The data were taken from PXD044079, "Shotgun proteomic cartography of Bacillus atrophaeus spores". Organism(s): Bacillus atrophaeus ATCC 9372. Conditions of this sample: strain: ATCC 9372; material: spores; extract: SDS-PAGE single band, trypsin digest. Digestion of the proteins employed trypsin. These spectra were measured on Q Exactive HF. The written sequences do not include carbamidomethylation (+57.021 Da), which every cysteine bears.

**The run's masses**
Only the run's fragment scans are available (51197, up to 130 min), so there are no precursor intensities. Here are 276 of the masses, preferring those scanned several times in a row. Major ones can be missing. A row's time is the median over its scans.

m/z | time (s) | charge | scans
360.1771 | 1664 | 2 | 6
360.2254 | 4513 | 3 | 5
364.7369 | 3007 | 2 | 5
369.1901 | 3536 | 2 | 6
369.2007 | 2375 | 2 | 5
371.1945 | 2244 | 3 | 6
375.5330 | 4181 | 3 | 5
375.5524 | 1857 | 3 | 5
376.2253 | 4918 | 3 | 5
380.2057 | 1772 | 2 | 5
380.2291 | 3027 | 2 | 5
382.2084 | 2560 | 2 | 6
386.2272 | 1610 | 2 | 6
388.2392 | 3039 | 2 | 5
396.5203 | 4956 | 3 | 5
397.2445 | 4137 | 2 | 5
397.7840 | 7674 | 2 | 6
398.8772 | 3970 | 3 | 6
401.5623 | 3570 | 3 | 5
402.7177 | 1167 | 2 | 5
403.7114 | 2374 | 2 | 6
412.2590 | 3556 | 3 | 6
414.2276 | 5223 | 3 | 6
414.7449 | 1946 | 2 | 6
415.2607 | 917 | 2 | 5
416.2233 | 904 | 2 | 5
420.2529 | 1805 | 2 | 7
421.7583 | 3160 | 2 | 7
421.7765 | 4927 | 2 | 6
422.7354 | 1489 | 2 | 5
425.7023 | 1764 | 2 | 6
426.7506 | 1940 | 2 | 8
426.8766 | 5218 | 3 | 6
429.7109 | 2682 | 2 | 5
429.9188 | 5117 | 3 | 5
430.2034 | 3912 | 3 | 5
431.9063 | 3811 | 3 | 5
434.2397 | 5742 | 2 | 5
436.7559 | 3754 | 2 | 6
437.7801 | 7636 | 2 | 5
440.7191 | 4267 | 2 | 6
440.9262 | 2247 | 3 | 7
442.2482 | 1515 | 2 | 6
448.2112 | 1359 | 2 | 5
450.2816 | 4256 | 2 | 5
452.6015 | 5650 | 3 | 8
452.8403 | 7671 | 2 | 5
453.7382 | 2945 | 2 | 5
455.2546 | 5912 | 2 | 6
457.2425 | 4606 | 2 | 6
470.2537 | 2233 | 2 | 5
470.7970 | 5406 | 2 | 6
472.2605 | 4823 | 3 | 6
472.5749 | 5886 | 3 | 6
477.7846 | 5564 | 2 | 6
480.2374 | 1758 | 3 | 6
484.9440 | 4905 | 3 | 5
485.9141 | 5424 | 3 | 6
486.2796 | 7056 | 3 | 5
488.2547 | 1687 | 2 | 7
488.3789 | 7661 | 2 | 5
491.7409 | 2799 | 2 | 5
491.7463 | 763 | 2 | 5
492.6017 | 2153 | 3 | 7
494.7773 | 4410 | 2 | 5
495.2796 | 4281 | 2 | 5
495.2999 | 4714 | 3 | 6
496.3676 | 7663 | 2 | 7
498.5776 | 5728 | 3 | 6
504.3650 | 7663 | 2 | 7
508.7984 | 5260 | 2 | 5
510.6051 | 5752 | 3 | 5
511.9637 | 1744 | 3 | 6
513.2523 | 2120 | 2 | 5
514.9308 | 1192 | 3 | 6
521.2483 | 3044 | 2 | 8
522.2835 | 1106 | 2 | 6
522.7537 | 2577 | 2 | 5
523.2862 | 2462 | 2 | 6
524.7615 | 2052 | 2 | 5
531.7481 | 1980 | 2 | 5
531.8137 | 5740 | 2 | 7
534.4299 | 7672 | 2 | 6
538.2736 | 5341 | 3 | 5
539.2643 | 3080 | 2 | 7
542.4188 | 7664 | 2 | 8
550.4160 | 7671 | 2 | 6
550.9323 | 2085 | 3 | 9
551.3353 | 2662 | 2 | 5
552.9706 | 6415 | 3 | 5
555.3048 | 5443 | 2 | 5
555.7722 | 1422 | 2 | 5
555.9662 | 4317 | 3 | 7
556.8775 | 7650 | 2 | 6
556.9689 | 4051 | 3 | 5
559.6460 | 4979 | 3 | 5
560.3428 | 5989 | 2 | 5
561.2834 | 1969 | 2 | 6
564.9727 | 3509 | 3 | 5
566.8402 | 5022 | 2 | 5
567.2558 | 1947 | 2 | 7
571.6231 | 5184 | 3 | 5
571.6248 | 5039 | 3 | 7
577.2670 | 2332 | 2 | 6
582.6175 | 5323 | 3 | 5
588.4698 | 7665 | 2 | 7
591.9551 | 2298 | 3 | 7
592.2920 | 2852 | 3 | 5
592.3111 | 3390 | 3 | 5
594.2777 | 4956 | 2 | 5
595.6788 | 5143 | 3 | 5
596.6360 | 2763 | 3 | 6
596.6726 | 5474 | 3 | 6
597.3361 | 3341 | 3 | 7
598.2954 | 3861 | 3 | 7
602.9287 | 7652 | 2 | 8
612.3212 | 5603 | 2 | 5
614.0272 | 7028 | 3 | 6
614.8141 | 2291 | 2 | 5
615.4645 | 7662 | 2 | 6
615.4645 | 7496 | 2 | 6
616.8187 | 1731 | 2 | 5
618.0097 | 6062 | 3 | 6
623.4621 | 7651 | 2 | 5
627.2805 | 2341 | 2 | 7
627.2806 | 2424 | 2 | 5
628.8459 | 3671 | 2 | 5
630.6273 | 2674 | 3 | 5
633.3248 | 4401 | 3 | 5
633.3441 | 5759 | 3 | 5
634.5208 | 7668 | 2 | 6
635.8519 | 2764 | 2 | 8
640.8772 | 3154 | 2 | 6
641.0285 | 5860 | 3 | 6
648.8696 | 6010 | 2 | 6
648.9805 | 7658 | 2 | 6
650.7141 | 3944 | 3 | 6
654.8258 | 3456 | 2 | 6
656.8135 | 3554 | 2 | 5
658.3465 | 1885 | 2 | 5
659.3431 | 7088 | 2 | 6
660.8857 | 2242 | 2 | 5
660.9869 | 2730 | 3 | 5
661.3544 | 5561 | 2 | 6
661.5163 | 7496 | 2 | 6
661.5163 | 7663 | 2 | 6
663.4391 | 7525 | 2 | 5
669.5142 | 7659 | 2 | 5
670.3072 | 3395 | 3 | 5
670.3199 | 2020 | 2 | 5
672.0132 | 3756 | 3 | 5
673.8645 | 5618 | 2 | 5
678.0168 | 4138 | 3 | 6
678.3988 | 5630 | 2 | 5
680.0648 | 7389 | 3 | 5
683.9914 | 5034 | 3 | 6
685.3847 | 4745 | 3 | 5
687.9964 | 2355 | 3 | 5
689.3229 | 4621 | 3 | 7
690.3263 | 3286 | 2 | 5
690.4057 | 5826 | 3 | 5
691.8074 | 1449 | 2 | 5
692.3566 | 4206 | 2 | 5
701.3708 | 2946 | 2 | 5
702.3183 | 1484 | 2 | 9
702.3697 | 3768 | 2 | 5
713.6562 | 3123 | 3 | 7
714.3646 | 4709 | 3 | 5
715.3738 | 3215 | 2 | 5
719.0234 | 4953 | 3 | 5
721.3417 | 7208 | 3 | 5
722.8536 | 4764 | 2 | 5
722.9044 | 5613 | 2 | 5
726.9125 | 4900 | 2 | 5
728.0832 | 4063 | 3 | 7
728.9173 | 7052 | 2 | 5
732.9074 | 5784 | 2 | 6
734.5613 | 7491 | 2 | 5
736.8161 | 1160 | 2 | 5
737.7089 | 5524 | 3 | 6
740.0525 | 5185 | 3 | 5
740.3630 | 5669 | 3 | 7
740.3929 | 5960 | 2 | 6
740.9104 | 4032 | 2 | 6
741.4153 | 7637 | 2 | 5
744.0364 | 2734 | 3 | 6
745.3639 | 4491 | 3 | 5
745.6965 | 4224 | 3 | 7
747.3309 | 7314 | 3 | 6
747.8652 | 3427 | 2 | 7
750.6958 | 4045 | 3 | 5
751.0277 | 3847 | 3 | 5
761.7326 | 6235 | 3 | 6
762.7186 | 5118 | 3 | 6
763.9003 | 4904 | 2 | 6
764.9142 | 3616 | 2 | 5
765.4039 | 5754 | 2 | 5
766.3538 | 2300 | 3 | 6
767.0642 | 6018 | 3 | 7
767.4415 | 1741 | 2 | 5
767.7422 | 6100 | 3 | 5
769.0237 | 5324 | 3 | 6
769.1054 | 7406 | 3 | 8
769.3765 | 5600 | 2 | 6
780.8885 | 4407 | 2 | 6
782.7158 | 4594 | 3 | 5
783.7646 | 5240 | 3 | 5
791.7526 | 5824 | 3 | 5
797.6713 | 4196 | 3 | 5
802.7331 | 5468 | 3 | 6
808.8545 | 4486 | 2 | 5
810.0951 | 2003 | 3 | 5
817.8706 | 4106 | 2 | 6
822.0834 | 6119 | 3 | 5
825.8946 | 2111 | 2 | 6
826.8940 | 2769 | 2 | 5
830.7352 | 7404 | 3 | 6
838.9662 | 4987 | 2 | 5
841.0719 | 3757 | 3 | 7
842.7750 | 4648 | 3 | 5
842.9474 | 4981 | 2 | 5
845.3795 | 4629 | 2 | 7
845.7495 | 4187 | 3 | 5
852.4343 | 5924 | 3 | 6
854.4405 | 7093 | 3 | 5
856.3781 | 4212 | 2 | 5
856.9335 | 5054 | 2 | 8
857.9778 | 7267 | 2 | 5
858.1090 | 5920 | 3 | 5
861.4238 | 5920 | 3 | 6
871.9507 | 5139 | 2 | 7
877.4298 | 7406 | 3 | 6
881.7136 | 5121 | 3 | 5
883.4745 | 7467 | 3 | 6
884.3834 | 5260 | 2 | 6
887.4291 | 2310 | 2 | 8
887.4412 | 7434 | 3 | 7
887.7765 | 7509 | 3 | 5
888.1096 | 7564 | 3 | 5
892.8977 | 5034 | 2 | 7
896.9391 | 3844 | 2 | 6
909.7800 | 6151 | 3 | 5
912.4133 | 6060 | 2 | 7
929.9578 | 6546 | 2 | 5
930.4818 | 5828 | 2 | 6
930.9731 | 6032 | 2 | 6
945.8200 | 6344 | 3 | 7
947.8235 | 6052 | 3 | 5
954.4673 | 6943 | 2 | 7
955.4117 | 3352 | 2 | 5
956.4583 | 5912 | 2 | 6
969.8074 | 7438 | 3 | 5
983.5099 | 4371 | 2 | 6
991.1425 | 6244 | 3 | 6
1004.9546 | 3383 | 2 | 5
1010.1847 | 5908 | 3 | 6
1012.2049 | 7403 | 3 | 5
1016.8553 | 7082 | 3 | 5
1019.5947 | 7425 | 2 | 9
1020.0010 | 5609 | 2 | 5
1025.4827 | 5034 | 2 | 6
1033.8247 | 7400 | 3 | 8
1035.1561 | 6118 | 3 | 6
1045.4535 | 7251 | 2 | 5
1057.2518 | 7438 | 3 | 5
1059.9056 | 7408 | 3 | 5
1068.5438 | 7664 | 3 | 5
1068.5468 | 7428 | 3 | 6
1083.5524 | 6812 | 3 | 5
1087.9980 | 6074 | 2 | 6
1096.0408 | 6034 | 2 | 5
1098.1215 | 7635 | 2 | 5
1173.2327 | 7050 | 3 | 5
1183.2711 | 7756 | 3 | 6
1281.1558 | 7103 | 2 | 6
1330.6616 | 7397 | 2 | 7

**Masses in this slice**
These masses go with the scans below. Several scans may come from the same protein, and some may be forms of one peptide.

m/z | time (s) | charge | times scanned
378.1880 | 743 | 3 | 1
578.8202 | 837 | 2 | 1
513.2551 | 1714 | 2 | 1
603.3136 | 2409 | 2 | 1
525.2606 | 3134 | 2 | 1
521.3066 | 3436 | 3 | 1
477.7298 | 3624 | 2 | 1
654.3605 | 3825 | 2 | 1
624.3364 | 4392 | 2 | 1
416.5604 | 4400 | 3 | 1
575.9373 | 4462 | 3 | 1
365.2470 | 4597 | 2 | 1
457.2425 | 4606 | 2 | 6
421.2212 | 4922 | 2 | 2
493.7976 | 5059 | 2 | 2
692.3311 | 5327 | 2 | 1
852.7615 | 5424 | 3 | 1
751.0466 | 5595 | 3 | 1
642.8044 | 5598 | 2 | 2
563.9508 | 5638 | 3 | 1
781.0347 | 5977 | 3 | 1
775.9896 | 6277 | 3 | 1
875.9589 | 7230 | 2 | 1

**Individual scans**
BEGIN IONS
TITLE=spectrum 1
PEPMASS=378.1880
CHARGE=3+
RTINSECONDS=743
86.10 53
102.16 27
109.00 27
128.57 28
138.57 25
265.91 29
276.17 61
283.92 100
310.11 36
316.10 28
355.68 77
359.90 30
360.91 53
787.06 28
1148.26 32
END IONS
Fragment annotation: 276.17 y2 +TR | 355.68 y5++ +YRD | 86.10 immonium L/I
Candidate peptides:
1. IHGDYRDTR (prob. 0.45)

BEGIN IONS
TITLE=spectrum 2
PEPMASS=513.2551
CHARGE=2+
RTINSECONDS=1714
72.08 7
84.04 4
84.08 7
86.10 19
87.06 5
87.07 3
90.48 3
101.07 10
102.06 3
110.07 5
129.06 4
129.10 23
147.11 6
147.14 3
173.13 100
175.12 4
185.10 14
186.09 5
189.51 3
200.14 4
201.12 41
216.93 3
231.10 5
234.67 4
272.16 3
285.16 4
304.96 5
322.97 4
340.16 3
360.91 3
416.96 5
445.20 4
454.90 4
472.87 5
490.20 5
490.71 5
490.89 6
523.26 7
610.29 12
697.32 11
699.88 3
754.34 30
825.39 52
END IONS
Fragment annotation: 175.12 y1 +R | 523.26 y4 +YNA | 610.29 y5 +S | 697.32 y6 +S | 754.34 y7 +G | 825.39 y8 +A | 201.12 b2 +SL | 272.16 b3 +A | 340.16 y6-H2O++ | 173.13 a2 | 101.07 AG-CO internal | 129.06 AG internal | 186.09 NA internal | 86.10 immonium L/I | 87.06 immonium N
Candidate peptides:
1. SLAGSSYNAR (prob. 0.99)

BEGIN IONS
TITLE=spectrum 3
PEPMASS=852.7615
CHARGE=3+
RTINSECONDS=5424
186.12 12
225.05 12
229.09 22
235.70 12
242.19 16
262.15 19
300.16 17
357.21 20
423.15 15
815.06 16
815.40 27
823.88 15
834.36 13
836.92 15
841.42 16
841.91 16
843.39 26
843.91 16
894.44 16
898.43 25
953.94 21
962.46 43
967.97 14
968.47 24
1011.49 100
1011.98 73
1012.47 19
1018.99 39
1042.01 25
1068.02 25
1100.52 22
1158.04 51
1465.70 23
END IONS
Fragment annotation: 262.15 y2 +SR | 841.42 y15++ | 898.43 y16++ +N | 962.46 y17++ +Q | 1018.99 y18++ +I | 1100.52 y19++ +Y | 1158.04 y20++ +D | 815.06 y21+++ +K | 242.19 b2 +LK | 357.21 b3 +D | 953.94 y17-NH3++ | 815.40 y21+++ isotope
Candidate peptides:
1. LKDYIQNGNESAIRDLFTSESR (prob. 0.90)

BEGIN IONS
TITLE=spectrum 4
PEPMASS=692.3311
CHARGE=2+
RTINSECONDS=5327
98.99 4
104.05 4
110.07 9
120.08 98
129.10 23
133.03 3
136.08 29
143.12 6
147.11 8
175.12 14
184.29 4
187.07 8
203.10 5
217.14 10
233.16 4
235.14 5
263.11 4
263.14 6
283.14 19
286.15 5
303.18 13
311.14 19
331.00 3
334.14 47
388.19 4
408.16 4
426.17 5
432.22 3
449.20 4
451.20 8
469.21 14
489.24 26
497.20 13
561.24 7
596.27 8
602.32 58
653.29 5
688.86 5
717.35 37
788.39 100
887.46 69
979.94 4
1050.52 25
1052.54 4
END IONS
Fragment annotation: 175.12 y1 +R | 303.18 y3 +GA | 432.22 y4 +E | 489.24 y5 +G | 602.32 y6 +I | 717.35 y7 +D | 788.39 y8 +A | 887.46 y9 +V | 1050.52 y10 +Y | 187.07 b2 +AD | 334.14 b3 +F | 497.20 b4 +Y | 596.27 b5 +V | 286.15 y3-NH3 | 469.21 a4 | 235.14 YV-CO internal | 263.14 YV internal | 283.14 FY-CO internal | 311.14 FY internal | 426.17 DFY internal | 449.20 YVAD internal | 120.08 immonium F | 136.08 immonium Y
Candidate peptides:
1. ADFYVADIGEGAR (prob. 0.99)

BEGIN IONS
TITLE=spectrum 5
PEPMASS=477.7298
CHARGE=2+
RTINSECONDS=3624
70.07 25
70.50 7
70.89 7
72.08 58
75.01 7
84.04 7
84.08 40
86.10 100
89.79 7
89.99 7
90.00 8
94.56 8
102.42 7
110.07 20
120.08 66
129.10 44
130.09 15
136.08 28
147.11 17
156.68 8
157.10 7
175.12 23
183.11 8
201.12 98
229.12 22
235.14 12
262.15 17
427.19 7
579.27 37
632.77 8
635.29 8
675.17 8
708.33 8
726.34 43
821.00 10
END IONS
Fragment annotation: 175.12 y1 +R | 262.15 y2 +S | 579.27 y5 +TSE | 726.34 y6 +F | 229.12 b2 +DL | 708.33 y6-H2O | 201.12 a2 | 84.04 immonium E-H2O | 86.10 immonium L/I | 120.08 immonium F
Candidate peptides:
1. DLFTSESR (prob. 0.98)

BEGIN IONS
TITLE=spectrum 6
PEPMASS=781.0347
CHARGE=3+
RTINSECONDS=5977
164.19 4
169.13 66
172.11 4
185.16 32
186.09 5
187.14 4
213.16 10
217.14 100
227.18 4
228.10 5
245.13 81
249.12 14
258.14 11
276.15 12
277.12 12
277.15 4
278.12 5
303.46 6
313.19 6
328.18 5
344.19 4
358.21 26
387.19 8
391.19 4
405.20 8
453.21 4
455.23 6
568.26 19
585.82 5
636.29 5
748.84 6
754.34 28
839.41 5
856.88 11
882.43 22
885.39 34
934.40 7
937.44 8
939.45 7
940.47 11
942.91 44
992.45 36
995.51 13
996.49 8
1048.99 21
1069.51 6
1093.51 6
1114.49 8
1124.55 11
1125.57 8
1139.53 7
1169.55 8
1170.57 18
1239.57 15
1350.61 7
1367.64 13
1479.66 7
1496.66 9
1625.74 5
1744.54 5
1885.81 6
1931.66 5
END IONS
Fragment annotation: 276.15 y2 +EK | 405.20 y3 +E | 568.26 y4 +Y | 754.34 y5 +W | 882.43 y6 +K | 995.51 y7 +I | 1124.55 y8 +E | 1239.57 y9 +D | 1367.64 y10 +Q | 1496.66 y11 +E | 748.84 y11++ | 1625.74 y12 +E | 856.88 y13++ +S | 885.39 y14++ +G | 942.91 y15++ +D | 992.45 y16++ +V | 1048.99 y17++ +L | 1114.49 y18++ +M | 245.13 b2 +IM | 358.21 b3 +L | 258.14 y2-H2O | 387.19 y3-H2O | 1350.61 y10-NH3 | 1479.66 y11-NH3 | 934.40 y15-NH3++ | 217.14 a2 | 185.16 LV-CO internal | 213.16 LV internal | 328.18 LVD internal
Candidate peptides:
1. IMLVDGSEEQDEIKWYEEK (prob. 0.99)

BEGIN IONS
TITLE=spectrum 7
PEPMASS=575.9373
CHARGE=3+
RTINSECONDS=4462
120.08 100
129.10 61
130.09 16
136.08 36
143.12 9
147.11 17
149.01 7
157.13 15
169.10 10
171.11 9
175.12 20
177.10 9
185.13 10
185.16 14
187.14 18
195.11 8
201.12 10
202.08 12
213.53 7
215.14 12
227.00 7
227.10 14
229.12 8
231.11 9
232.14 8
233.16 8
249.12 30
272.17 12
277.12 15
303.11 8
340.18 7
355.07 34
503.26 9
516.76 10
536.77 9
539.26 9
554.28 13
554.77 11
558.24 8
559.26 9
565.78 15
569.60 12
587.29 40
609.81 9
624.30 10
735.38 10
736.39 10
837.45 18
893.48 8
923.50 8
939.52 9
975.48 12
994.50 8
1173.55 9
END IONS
Fragment annotation: 175.12 y1 +R | 232.14 y2 +G | 975.48 y8 | 1173.55 y10 +PT | 587.29 y10++ | 277.12 b2 +EF | 249.12 a2 | 120.08 immonium F
Candidate peptides:
1. EFFEPTEEDLKEGR (prob. 0.90)

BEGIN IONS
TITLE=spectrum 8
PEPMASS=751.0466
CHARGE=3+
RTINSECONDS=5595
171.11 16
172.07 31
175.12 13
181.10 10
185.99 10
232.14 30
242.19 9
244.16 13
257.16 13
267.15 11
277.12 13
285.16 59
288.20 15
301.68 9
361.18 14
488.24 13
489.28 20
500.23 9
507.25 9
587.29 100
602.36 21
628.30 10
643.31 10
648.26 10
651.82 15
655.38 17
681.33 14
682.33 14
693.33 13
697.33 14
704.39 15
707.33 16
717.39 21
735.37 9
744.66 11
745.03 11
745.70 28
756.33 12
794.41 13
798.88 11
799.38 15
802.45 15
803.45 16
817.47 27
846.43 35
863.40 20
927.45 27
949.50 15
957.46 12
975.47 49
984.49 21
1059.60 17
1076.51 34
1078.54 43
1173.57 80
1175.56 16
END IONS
Compared with scan 7, this peptide measures about 525.33 Da heavier. The peaks in common include that scan's y1, y2, y8, y10 and y10++. Moved by the same mass: that scan's b2 to 802.45 (b7 here).
Fragment annotation: 175.12 y1 +R | 232.14 y2 +G | 361.18 y3 +E | 181.10 y3++ | 489.28 y4 +K | 602.36 y5 +L | 301.68 y5++ | 717.39 y6 +D | 846.43 y7 +E | 975.47 y8 +E | 488.24 y8++ | 1076.51 y9 +T | 1173.57 y10 +P | 587.29 y10++ | 651.82 y11++ +E | 798.88 y13++ +FF | 863.40 y14++ +E | 927.45 y15++ +K | 172.07 b2 +NG | 285.16 b3 +L | 655.38 b6 +LKE | 802.45 b7 +F | 949.50 b8 +F | 1078.54 b9 +E | 957.46 y8-H2O | 643.31 y11-NH3++ | 267.15 b3-H2O | 257.16 a3 | 745.03 p-H2O+++ | 171.11 GL internal | 242.19 LK internal | 277.12 EF internal
Candidate peptides:
1. NGLLKEFFEPTEEDLKEGR (prob. 0.99)
Looks chimeric with: GEEQEIITVTDLR [z=2] - 288.20 y2 | 704.39 y6 | 799.38 b7 | 817.47 y7 | 1059.60 y9

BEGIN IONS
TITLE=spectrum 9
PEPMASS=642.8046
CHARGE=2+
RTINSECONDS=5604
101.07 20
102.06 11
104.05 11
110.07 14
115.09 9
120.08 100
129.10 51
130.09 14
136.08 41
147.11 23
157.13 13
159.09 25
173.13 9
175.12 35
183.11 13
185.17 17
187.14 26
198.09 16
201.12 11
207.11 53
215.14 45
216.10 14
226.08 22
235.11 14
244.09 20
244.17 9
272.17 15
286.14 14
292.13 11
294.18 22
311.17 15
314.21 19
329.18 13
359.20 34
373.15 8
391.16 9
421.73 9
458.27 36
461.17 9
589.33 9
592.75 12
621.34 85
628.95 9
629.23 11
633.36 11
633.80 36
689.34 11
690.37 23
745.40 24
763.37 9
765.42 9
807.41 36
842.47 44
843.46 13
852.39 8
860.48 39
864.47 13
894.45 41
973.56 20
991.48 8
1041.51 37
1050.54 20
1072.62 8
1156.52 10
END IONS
Fragment annotation: 175.12 y1 +R | 272.17 y2 +P | 359.20 y3 +S | 458.27 y4 +V | 621.34 y5 +Y | 311.17 y5++ | 807.41 y6 +W | 894.45 y7 +S | 1041.51 y8 +F | 244.09 b2 +QD | 391.16 b3 +F | 226.08 b2-H2O | 373.15 b3-H2O | 461.17 b4-NH3 | 101.07 a1 | 216.10 a2 | 633.80 p-H2O++ | 207.11 FS-CO internal | 235.11 FS internal | 120.08 immonium F | 136.08 immonium Y | 159.09 immonium W
Candidate peptides:
1. QDFSWYVSPR (prob. 0.99)

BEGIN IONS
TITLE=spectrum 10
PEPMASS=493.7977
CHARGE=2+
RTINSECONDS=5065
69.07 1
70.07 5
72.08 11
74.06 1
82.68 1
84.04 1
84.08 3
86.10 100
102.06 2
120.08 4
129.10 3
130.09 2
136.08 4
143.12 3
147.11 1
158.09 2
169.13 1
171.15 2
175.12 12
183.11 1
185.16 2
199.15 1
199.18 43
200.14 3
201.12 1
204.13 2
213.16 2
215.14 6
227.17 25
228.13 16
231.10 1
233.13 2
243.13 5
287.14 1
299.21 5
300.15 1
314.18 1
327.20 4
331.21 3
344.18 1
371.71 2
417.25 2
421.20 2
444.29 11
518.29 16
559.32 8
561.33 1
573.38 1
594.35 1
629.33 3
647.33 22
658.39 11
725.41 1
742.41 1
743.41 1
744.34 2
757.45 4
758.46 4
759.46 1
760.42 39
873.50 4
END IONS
Fragment annotation: 175.12 y1 +R | 417.25 y3 +LE | 518.29 y4 +T | 647.33 y5 +E | 760.42 y6 +I | 873.50 y7 +L | 227.17 b2 +LL | 158.09 y1-NH3 | 287.14 y2-NH3 | 629.33 y5-H2O | 742.41 y6-H2O | 371.71 y6-H2O++ | 199.18 a2 | 215.14 TL internal | 231.10 ET internal | 243.13 IE internal | 344.18 IET internal | 74.06 immonium T | 84.04 immonium E-H2O | 86.10 immonium L/I | 102.06 immonium E
Candidate peptides:
1. LLIETLER (prob. 0.99)
Looks chimeric with: GGLVVDIGVR [z=2] - 228.13 b3 | 327.20 b4 | 331.21 y3 | 444.29 y4 | 559.32 y5 | 658.39 y6 | 757.45 y7

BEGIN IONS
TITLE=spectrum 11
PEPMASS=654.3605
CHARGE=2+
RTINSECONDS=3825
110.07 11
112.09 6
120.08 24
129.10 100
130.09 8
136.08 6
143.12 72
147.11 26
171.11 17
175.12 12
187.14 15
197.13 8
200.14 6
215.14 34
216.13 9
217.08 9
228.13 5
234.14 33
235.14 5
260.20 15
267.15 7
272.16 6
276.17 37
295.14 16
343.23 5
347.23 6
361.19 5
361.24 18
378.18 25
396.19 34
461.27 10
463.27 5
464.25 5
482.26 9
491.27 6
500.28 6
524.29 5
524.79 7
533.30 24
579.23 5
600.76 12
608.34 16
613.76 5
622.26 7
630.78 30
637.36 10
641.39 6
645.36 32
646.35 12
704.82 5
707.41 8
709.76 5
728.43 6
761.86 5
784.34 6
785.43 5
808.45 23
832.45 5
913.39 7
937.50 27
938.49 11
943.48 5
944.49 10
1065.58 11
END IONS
Fragment annotation: 147.11 y1 +K | 234.14 y2 +S | 347.23 y3 +I | 461.27 y4 +N | 608.34 y5 +F | 707.41 y6 +V | 808.45 y7 +T | 937.50 y8 +E | 533.30 y9++ +K | 500.28 b4 | 129.10 y1-H2O | 130.09 y1-NH3 | 216.13 y2-H2O | 524.29 y9-H2O++ | 524.79 y9-NH3++ | 482.26 b4-H2O | 943.48 b8-H2O | 215.14 a2 | 343.23 a3 | 645.36 p-H2O++ | 120.08 immonium F
Candidate peptides:
1. EIKETVFNISK (prob. 0.90)

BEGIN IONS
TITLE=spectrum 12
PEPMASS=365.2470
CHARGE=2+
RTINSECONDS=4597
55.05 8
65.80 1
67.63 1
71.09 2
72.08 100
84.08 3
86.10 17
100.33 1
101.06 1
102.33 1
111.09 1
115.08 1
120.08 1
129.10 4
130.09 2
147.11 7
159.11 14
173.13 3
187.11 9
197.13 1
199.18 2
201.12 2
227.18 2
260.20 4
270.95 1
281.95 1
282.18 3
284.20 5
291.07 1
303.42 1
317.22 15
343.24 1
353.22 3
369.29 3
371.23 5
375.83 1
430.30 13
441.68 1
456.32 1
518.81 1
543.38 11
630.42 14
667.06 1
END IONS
Fragment annotation: 147.11 y1 +K | 260.20 y2 +L | 317.22 y3 +G | 430.30 y4 +L | 543.38 y5 +L | 630.42 y6 +S | 187.11 b2 +VS | 129.10 y1-H2O | 130.09 y1-NH3 | 282.18 b3-H2O | 159.11 a2 | 173.13 SL-CO internal | 199.18 LL-CO internal | 201.12 SL internal | 227.18 LL internal | 284.20 LLG internal | 371.23 SLLG internal | 72.08 immonium V | 84.08 immonium K-NH3 | 86.10 immonium L/I
Candidate peptides:
1. VSLLGLK (prob. 0.99)

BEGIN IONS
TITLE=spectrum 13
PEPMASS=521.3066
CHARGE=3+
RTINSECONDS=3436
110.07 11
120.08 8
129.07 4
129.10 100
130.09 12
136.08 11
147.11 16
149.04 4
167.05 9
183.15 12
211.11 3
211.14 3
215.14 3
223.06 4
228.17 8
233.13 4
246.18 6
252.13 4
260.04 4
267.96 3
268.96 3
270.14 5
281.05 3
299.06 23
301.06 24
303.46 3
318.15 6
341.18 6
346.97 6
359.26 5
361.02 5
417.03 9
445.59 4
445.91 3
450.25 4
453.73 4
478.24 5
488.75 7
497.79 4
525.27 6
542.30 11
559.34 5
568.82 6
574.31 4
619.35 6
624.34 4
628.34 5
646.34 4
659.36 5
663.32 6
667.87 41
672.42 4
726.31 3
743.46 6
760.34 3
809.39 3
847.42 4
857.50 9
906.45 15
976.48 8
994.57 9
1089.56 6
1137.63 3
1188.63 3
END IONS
Fragment annotation: 147.11 y1 +K | 246.18 y2 +V | 359.26 y3 +L | 559.34 y5 +AE | 672.42 y6 +I | 743.46 y7 +A | 857.50 y8 +N | 994.57 y9 +H | 497.79 y9++ | 568.82 y11++ +AA | 619.35 y12++ +T | 667.87 y13++ +P | 445.59 y13+++ | 228.17 b2 +KV | 129.10 y1-H2O | 130.09 y1-NH3 | 659.36 y13-NH3++ | 211.14 b2-NH3 | 252.13 PTA-H2O internal | 270.14 PTA internal | 341.18 PTAA internal | 478.24 PTAAH internal | 110.07 immonium H
Candidate peptides:
1. KVPTAAHNAIAELVK (prob. 0.99)

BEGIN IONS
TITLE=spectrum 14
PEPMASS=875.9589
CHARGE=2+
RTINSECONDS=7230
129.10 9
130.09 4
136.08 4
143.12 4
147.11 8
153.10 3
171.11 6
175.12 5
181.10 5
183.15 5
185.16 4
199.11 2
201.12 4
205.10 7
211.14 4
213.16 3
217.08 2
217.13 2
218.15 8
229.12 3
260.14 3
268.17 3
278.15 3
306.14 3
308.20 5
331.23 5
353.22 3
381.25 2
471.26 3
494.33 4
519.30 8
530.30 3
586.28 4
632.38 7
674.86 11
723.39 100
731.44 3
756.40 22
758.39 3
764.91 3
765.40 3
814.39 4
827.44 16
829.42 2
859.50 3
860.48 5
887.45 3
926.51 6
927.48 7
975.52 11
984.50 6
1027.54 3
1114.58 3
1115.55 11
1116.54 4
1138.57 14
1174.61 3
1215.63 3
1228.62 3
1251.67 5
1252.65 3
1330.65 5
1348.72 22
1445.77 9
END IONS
Fragment annotation: 147.11 y1 +K | 218.15 y2 +A | 331.23 y3 +L | 519.30 y5 +GM | 632.38 y6 +I | 731.44 y7 +V | 860.48 y8 +E | 975.52 y9 +D | 1138.57 y10 +Y | 1251.67 y11 +L | 1348.72 y12 +P | 674.86 y12++ | 1445.77 y13 +P | 723.39 y13++ | 205.10 b2 +FG | 306.14 b3 +T | 129.10 y1-H2O | 130.09 y1-NH3 | 201.12 y2-NH3 | 764.91 y14-H2O++ | 765.40 y14-NH3++ | 758.39 b7-H2O | 278.15 a3 | 143.12 IG-CO internal | 171.11 IG internal | 181.10 TP-H2O internal | 183.15 PL-CO internal | 185.16 VI-CO internal | 199.11 TP internal | 211.14 PL internal | 213.16 VI internal | 229.12 EV internal | 308.20 PPL internal | 471.26 PPLY internal | 586.28 PPLYD internal | 136.08 immonium Y
Candidate peptides:
1. FGTPPLYDEVIGMLAK (prob. 0.99)

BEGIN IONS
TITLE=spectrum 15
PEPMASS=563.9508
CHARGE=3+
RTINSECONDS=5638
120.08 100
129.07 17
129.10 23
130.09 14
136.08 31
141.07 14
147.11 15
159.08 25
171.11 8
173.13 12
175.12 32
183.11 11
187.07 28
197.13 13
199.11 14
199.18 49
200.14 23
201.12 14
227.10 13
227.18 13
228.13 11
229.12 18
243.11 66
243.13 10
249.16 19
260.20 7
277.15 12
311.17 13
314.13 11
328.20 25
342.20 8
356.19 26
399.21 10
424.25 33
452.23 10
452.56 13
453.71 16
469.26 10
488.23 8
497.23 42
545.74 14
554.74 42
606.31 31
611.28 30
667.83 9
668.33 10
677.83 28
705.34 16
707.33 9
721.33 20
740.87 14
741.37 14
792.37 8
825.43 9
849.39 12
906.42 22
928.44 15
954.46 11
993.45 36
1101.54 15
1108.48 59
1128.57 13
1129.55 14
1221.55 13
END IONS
Fragment annotation: 175.12 y1 +R | 469.26 y3 +FF | 606.31 y4 +H | 721.33 y5 +D | 792.37 y6 +A | 849.39 y7 +G | 906.42 y8 +G | 453.71 y8++ | 993.45 y9 +S | 497.23 y9++ | 1108.48 y10 +D | 554.74 y10++ | 1221.55 y11 +I | 611.28 y11++ | 667.83 y12++ +I | 129.07 b2 +GA | 243.11 b3 +N | 356.19 b4 +L | 452.23 y3-NH3 | 488.23 y9-H2O++ | 545.74 y10-H2O++ | 328.20 a4 | 159.08 AD-CO internal | 187.07 AD internal | 199.18 LI-CO internal | 200.14 NL-CO internal | 201.12 ID-CO internal | 227.18 LI internal | 228.13 NL internal | 229.12 ID internal | 342.20 IID internal | 120.08 immonium F | 668.33 y12++ isotope
Candidate peptides:
1. GANLIIDSGGADHFFR (prob. 0.99)

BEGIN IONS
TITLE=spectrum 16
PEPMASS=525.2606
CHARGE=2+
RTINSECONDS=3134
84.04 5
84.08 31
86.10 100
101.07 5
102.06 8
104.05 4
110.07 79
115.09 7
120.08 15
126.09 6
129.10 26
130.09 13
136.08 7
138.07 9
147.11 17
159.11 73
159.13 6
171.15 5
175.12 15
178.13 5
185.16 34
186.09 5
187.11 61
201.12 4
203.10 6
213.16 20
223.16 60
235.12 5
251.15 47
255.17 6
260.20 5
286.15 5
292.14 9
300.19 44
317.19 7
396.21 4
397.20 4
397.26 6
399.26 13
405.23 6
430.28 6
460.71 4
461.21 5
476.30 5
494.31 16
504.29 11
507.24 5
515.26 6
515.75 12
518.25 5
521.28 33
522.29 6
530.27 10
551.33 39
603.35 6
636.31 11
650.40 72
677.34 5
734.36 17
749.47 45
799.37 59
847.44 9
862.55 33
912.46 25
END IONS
Fragment annotation: 175.12 y1 +R | 521.28 y4 +AFQ | 636.31 y5 +D | 799.37 y6 +Y | 912.46 y7 +L | 251.15 b2 +HL | 286.15 y2-NH3 | 396.21 b3-H2O | 223.16 a2 | 84.04 immonium Q-NH3 | 86.10 immonium L/I | 101.07 immonium Q | 110.07 immonium H | 120.08 immonium F | 136.08 immonium Y
Candidate peptides:
1. HLYDAFQR (prob. 0.99)
Looks chimeric with: SVIVVGPHLK [z=2] - 147.11 y1 | 187.11 b2 | 260.20 y2 | 300.19 b3 | 397.26 y3 | 399.26 b4 | 494.31 y4 | 551.33 y5 | 650.40 y6 | 749.47 y7 | 862.55 y8

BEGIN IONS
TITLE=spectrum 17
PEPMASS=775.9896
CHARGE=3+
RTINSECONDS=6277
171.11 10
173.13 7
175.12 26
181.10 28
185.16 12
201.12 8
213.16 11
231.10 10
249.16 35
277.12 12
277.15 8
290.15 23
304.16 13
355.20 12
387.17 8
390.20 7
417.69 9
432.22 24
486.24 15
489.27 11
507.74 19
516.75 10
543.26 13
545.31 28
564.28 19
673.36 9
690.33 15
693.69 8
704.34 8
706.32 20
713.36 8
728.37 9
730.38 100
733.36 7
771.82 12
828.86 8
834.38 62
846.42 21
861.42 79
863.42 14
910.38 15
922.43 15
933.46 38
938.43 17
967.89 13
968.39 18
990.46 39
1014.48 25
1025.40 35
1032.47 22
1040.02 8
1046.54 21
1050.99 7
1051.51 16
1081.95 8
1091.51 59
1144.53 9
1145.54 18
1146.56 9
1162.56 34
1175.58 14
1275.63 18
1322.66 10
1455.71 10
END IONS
Fragment annotation: 175.12 y1 +R | 290.15 y2 +D | 771.82 y12++ | 828.86 y13++ +N | 910.38 y14++ +Y | 967.89 y15++ +D | 1025.40 y16++ +D | 1081.95 y17++ +L | 277.15 b2 +YL | 543.26 y4-H2O | 706.32 y5-H2O | 249.16 a2 | 968.39 y15++ isotope
Candidate peptides:
1. YLDDYNYFSGCFGYRDDR (prob. 0.90)

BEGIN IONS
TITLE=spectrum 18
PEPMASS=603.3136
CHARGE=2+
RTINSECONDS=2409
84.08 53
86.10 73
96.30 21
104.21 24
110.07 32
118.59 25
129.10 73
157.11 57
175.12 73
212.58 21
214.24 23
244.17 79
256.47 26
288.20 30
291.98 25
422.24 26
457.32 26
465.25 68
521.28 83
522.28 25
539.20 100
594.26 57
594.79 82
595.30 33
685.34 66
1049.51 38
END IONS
Fragment annotation: 175.12 y1 +R | 521.28 y4 +AFQ | 1049.51 y8 | 685.34 b5 | 157.11 y1-H2O | 594.79 p-NH3++ | 86.10 immonium L/I | 110.07 immonium H
Candidate peptides:
1. RHLYDAFQR (prob. 0.90)

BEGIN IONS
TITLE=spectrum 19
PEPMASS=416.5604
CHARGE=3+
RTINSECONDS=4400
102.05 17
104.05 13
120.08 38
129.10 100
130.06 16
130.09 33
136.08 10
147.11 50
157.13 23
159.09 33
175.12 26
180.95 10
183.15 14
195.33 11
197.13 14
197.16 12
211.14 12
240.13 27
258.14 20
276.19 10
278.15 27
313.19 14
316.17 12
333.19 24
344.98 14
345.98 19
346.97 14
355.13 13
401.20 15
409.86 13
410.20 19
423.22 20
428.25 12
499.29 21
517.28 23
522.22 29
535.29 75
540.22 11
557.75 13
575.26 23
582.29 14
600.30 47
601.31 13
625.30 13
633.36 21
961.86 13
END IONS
Fragment annotation: 147.11 y1 +K | 278.15 y2 +M | 535.29 y5 +GSL | 600.30 b5 | 129.10 y1-H2O | 130.09 y1-NH3 | 517.28 y5-H2O | 582.29 b5-H2O | 240.13 IGS-H2O internal | 258.14 IGS internal | 102.05 immonium E | 104.05 immonium M
Candidate peptides:
1. NKLDEIGSLMK (prob. 0.90)

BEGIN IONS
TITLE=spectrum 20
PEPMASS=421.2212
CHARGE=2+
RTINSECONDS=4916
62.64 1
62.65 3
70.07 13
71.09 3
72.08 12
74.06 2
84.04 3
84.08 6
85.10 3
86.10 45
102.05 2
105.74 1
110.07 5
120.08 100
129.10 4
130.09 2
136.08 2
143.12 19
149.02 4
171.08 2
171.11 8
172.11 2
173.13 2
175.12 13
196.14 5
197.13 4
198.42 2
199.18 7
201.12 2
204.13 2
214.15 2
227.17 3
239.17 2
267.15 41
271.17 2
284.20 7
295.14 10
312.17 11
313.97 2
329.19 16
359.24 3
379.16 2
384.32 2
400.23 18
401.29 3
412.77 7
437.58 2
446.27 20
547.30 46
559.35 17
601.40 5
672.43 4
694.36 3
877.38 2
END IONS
Fragment annotation: 175.12 y1 +R | 329.19 y3 +PG | 400.23 y4 +A | 547.30 y5 +F | 694.36 y6 +F | 295.14 b2 +FF | 312.17 y3-NH3 | 267.15 a2 | 70.07 immonium P | 120.08 immonium F
Candidate peptides:
1. FFFAPGR (prob. 0.99)
Looks chimeric with: GLLISAIR [z=2] - 171.11 b2 | 284.20 b3 | 359.24 y3 | 446.27 y4 | 559.35 y5

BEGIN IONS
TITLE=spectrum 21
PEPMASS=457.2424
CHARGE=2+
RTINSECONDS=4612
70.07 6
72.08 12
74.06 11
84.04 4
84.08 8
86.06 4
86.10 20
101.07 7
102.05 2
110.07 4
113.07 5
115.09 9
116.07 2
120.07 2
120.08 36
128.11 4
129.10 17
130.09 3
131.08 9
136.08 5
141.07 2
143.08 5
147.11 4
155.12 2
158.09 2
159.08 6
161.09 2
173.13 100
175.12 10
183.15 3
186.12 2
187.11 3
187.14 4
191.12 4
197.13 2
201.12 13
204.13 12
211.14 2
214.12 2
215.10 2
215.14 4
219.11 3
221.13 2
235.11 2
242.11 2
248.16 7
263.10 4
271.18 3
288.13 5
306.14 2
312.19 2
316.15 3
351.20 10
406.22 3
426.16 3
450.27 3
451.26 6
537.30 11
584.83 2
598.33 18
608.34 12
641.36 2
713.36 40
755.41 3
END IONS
Fragment annotation: 147.11 y1 +K | 204.13 y2 +G | 351.20 y3 +F | 450.27 y4 +V | 537.30 y5 +S | 608.34 y6 +A | 755.41 y7 +F | 159.08 b2 +GT | 306.14 b3 +F | 129.10 y1-H2O | 130.09 y1-NH3 | 186.12 y2-H2O | 187.11 y2-NH3 | 141.07 b2-H2O | 288.13 b3-H2O | 131.08 a2 | 72.08 immonium V | 74.06 immonium T | 84.08 immonium K-NH3 | 120.08 immonium F
Candidate peptides:
1. GTFASVFGK (prob. 0.99)
Looks chimeric with: TVDFYLR [z=2] - 175.12 y1 | 201.12 b2 | 316.15 b3 | 451.26 y3 | 598.33 y4 | 713.36 y5

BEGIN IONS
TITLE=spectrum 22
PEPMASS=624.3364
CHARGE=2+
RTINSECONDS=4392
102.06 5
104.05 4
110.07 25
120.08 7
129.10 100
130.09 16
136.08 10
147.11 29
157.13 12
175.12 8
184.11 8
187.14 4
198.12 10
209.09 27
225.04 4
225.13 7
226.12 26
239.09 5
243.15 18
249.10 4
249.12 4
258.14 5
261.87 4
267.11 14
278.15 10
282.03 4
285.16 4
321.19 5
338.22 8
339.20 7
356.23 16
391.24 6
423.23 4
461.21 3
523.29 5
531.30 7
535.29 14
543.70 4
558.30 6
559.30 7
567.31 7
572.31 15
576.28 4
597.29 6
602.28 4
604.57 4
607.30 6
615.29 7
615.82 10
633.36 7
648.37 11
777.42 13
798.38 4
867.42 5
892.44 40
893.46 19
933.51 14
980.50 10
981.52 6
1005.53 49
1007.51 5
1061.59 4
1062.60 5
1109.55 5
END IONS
The same neutral mass as scan 19, at another charge and at about the same time. Shared peaks include that scan's y1, y2 and y5.
Fragment annotation: 147.11 y1 +K | 278.15 y2 +M | 391.24 y3 +L | 535.29 y5 +GS | 648.37 y6 +I | 777.42 y7 +E | 892.44 y8 +D | 1005.53 y9 +L | 567.31 y10++ +K | 243.15 b2 +NK | 356.23 b3 +L | 129.10 y1-H2O | 130.09 y1-NH3 | 225.13 b2-H2O | 226.12 b2-NH3 | 338.22 b3-H2O | 339.20 b3-NH3 | 615.82 p-NH3++ | 258.14 IGS internal | 102.06 immonium E | 104.05 immonium M
Candidate peptides:
1. NKLDEIGSLMK (prob. 0.99)

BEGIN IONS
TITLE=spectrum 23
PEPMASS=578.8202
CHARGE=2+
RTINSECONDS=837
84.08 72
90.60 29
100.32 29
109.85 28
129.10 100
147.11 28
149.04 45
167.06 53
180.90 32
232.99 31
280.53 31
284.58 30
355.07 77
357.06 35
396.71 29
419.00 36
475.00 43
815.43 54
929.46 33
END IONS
Fragment annotation: 147.11 y1 +K | 815.43 y7 | 929.46 y8 +N | 129.10 y1-H2O | 84.08 immonium K-NH3
Candidate peptides:
1. KVNPENTQVK (prob. 0.90)

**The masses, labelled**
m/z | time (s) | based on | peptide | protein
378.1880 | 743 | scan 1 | IHGDYRDTR (only a guess) | SIR2-like domain-containing protein (A0ABM5M326), if the peptide is right
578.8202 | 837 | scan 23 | KVNPENTQVK | SIR2-like domain-containing protein (A0ABM5M326)
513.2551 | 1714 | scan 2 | SLAGSSYNAR | galK
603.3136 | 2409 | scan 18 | RHLYDAFQR | SIR2-like domain-containing protein (A0ABM5M326)
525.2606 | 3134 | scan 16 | HLYDAFQR | SIR2-like domain-containing protein (A0ABM5M326)
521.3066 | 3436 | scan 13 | KVPTAAHNAIAELVK | SIR2-like domain-containing protein (A0ABM5M326)
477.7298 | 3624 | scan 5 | DLFTSESR | SIR2-like domain-containing protein (A0ABM5M326)
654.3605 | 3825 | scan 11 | EIKETVFNISK | SIR2-like domain-containing protein (A0ABM5M326)
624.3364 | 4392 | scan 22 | NKLDEIGSLMK | galK
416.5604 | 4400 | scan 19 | NKLDEIGSLMK | galK
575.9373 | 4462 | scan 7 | EFFEPTEEDLKEGR | SIR2-like domain-containing protein (A0ABM5M326)
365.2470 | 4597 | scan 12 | VSLLGLK | SIR2-like domain-containing protein (A0ABM5M326)
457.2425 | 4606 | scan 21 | GTFASVFGK | galK
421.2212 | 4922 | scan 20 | FFFAPGR | galK
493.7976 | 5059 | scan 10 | LLIETLER | SIR2-like domain-containing protein (A0ABM5M326)
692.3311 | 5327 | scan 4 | ADFYVADIGEGAR | galK
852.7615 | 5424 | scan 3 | LKDYIQNGNESAIRDLFTSESR | SIR2-like domain-containing protein (A0ABM5M326)
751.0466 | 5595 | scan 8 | NGLLKEFFEPTEEDLKEGR | SIR2-like domain-containing protein (A0ABM5M326)
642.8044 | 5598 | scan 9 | QDFSWYVSPR | SIR2-like domain-containing protein (A0ABM5M326)
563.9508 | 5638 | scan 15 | GANLIIDSGGADHFFR | SIR2-like domain-containing protein (A0ABM5M326)
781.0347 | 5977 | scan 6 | IMLVDGSEEQDEIKWYEEK | SIR2-like domain-containing protein (A0ABM5M326)
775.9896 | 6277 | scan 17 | YLDDYNYFSGCFGYRDDR | SIR2-like domain-containing protein (A0ABM5M326)
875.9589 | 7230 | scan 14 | FGTPPLYDEVIGMLAK | SIR2-like domain-containing protein (A0ABM5M326)

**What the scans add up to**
- Scans 2, 4, 19, 20, 21 and 22: 5 peptides of Galactokinase (galK, A0ABM5M2A2). These scans cover residues 7-15, 21-27, 218-227, 291-301 and 373-385 of its 390 residues.
- Scans 3, 5, 6, 7, 8, 9, 10, 11, 12, 13, 14, 15, 16, 17, 18 and 23: 16 peptides of SIR2-like domain-containing protein (BATR1942_18100, A0ABM5M326). These scans cover residues 47-81, 87-120, 256-282, 285-294, 298-319, 372-379, 390-396, 437-455 and 508-525 of its 584 residues. Scan 1 may belong here too.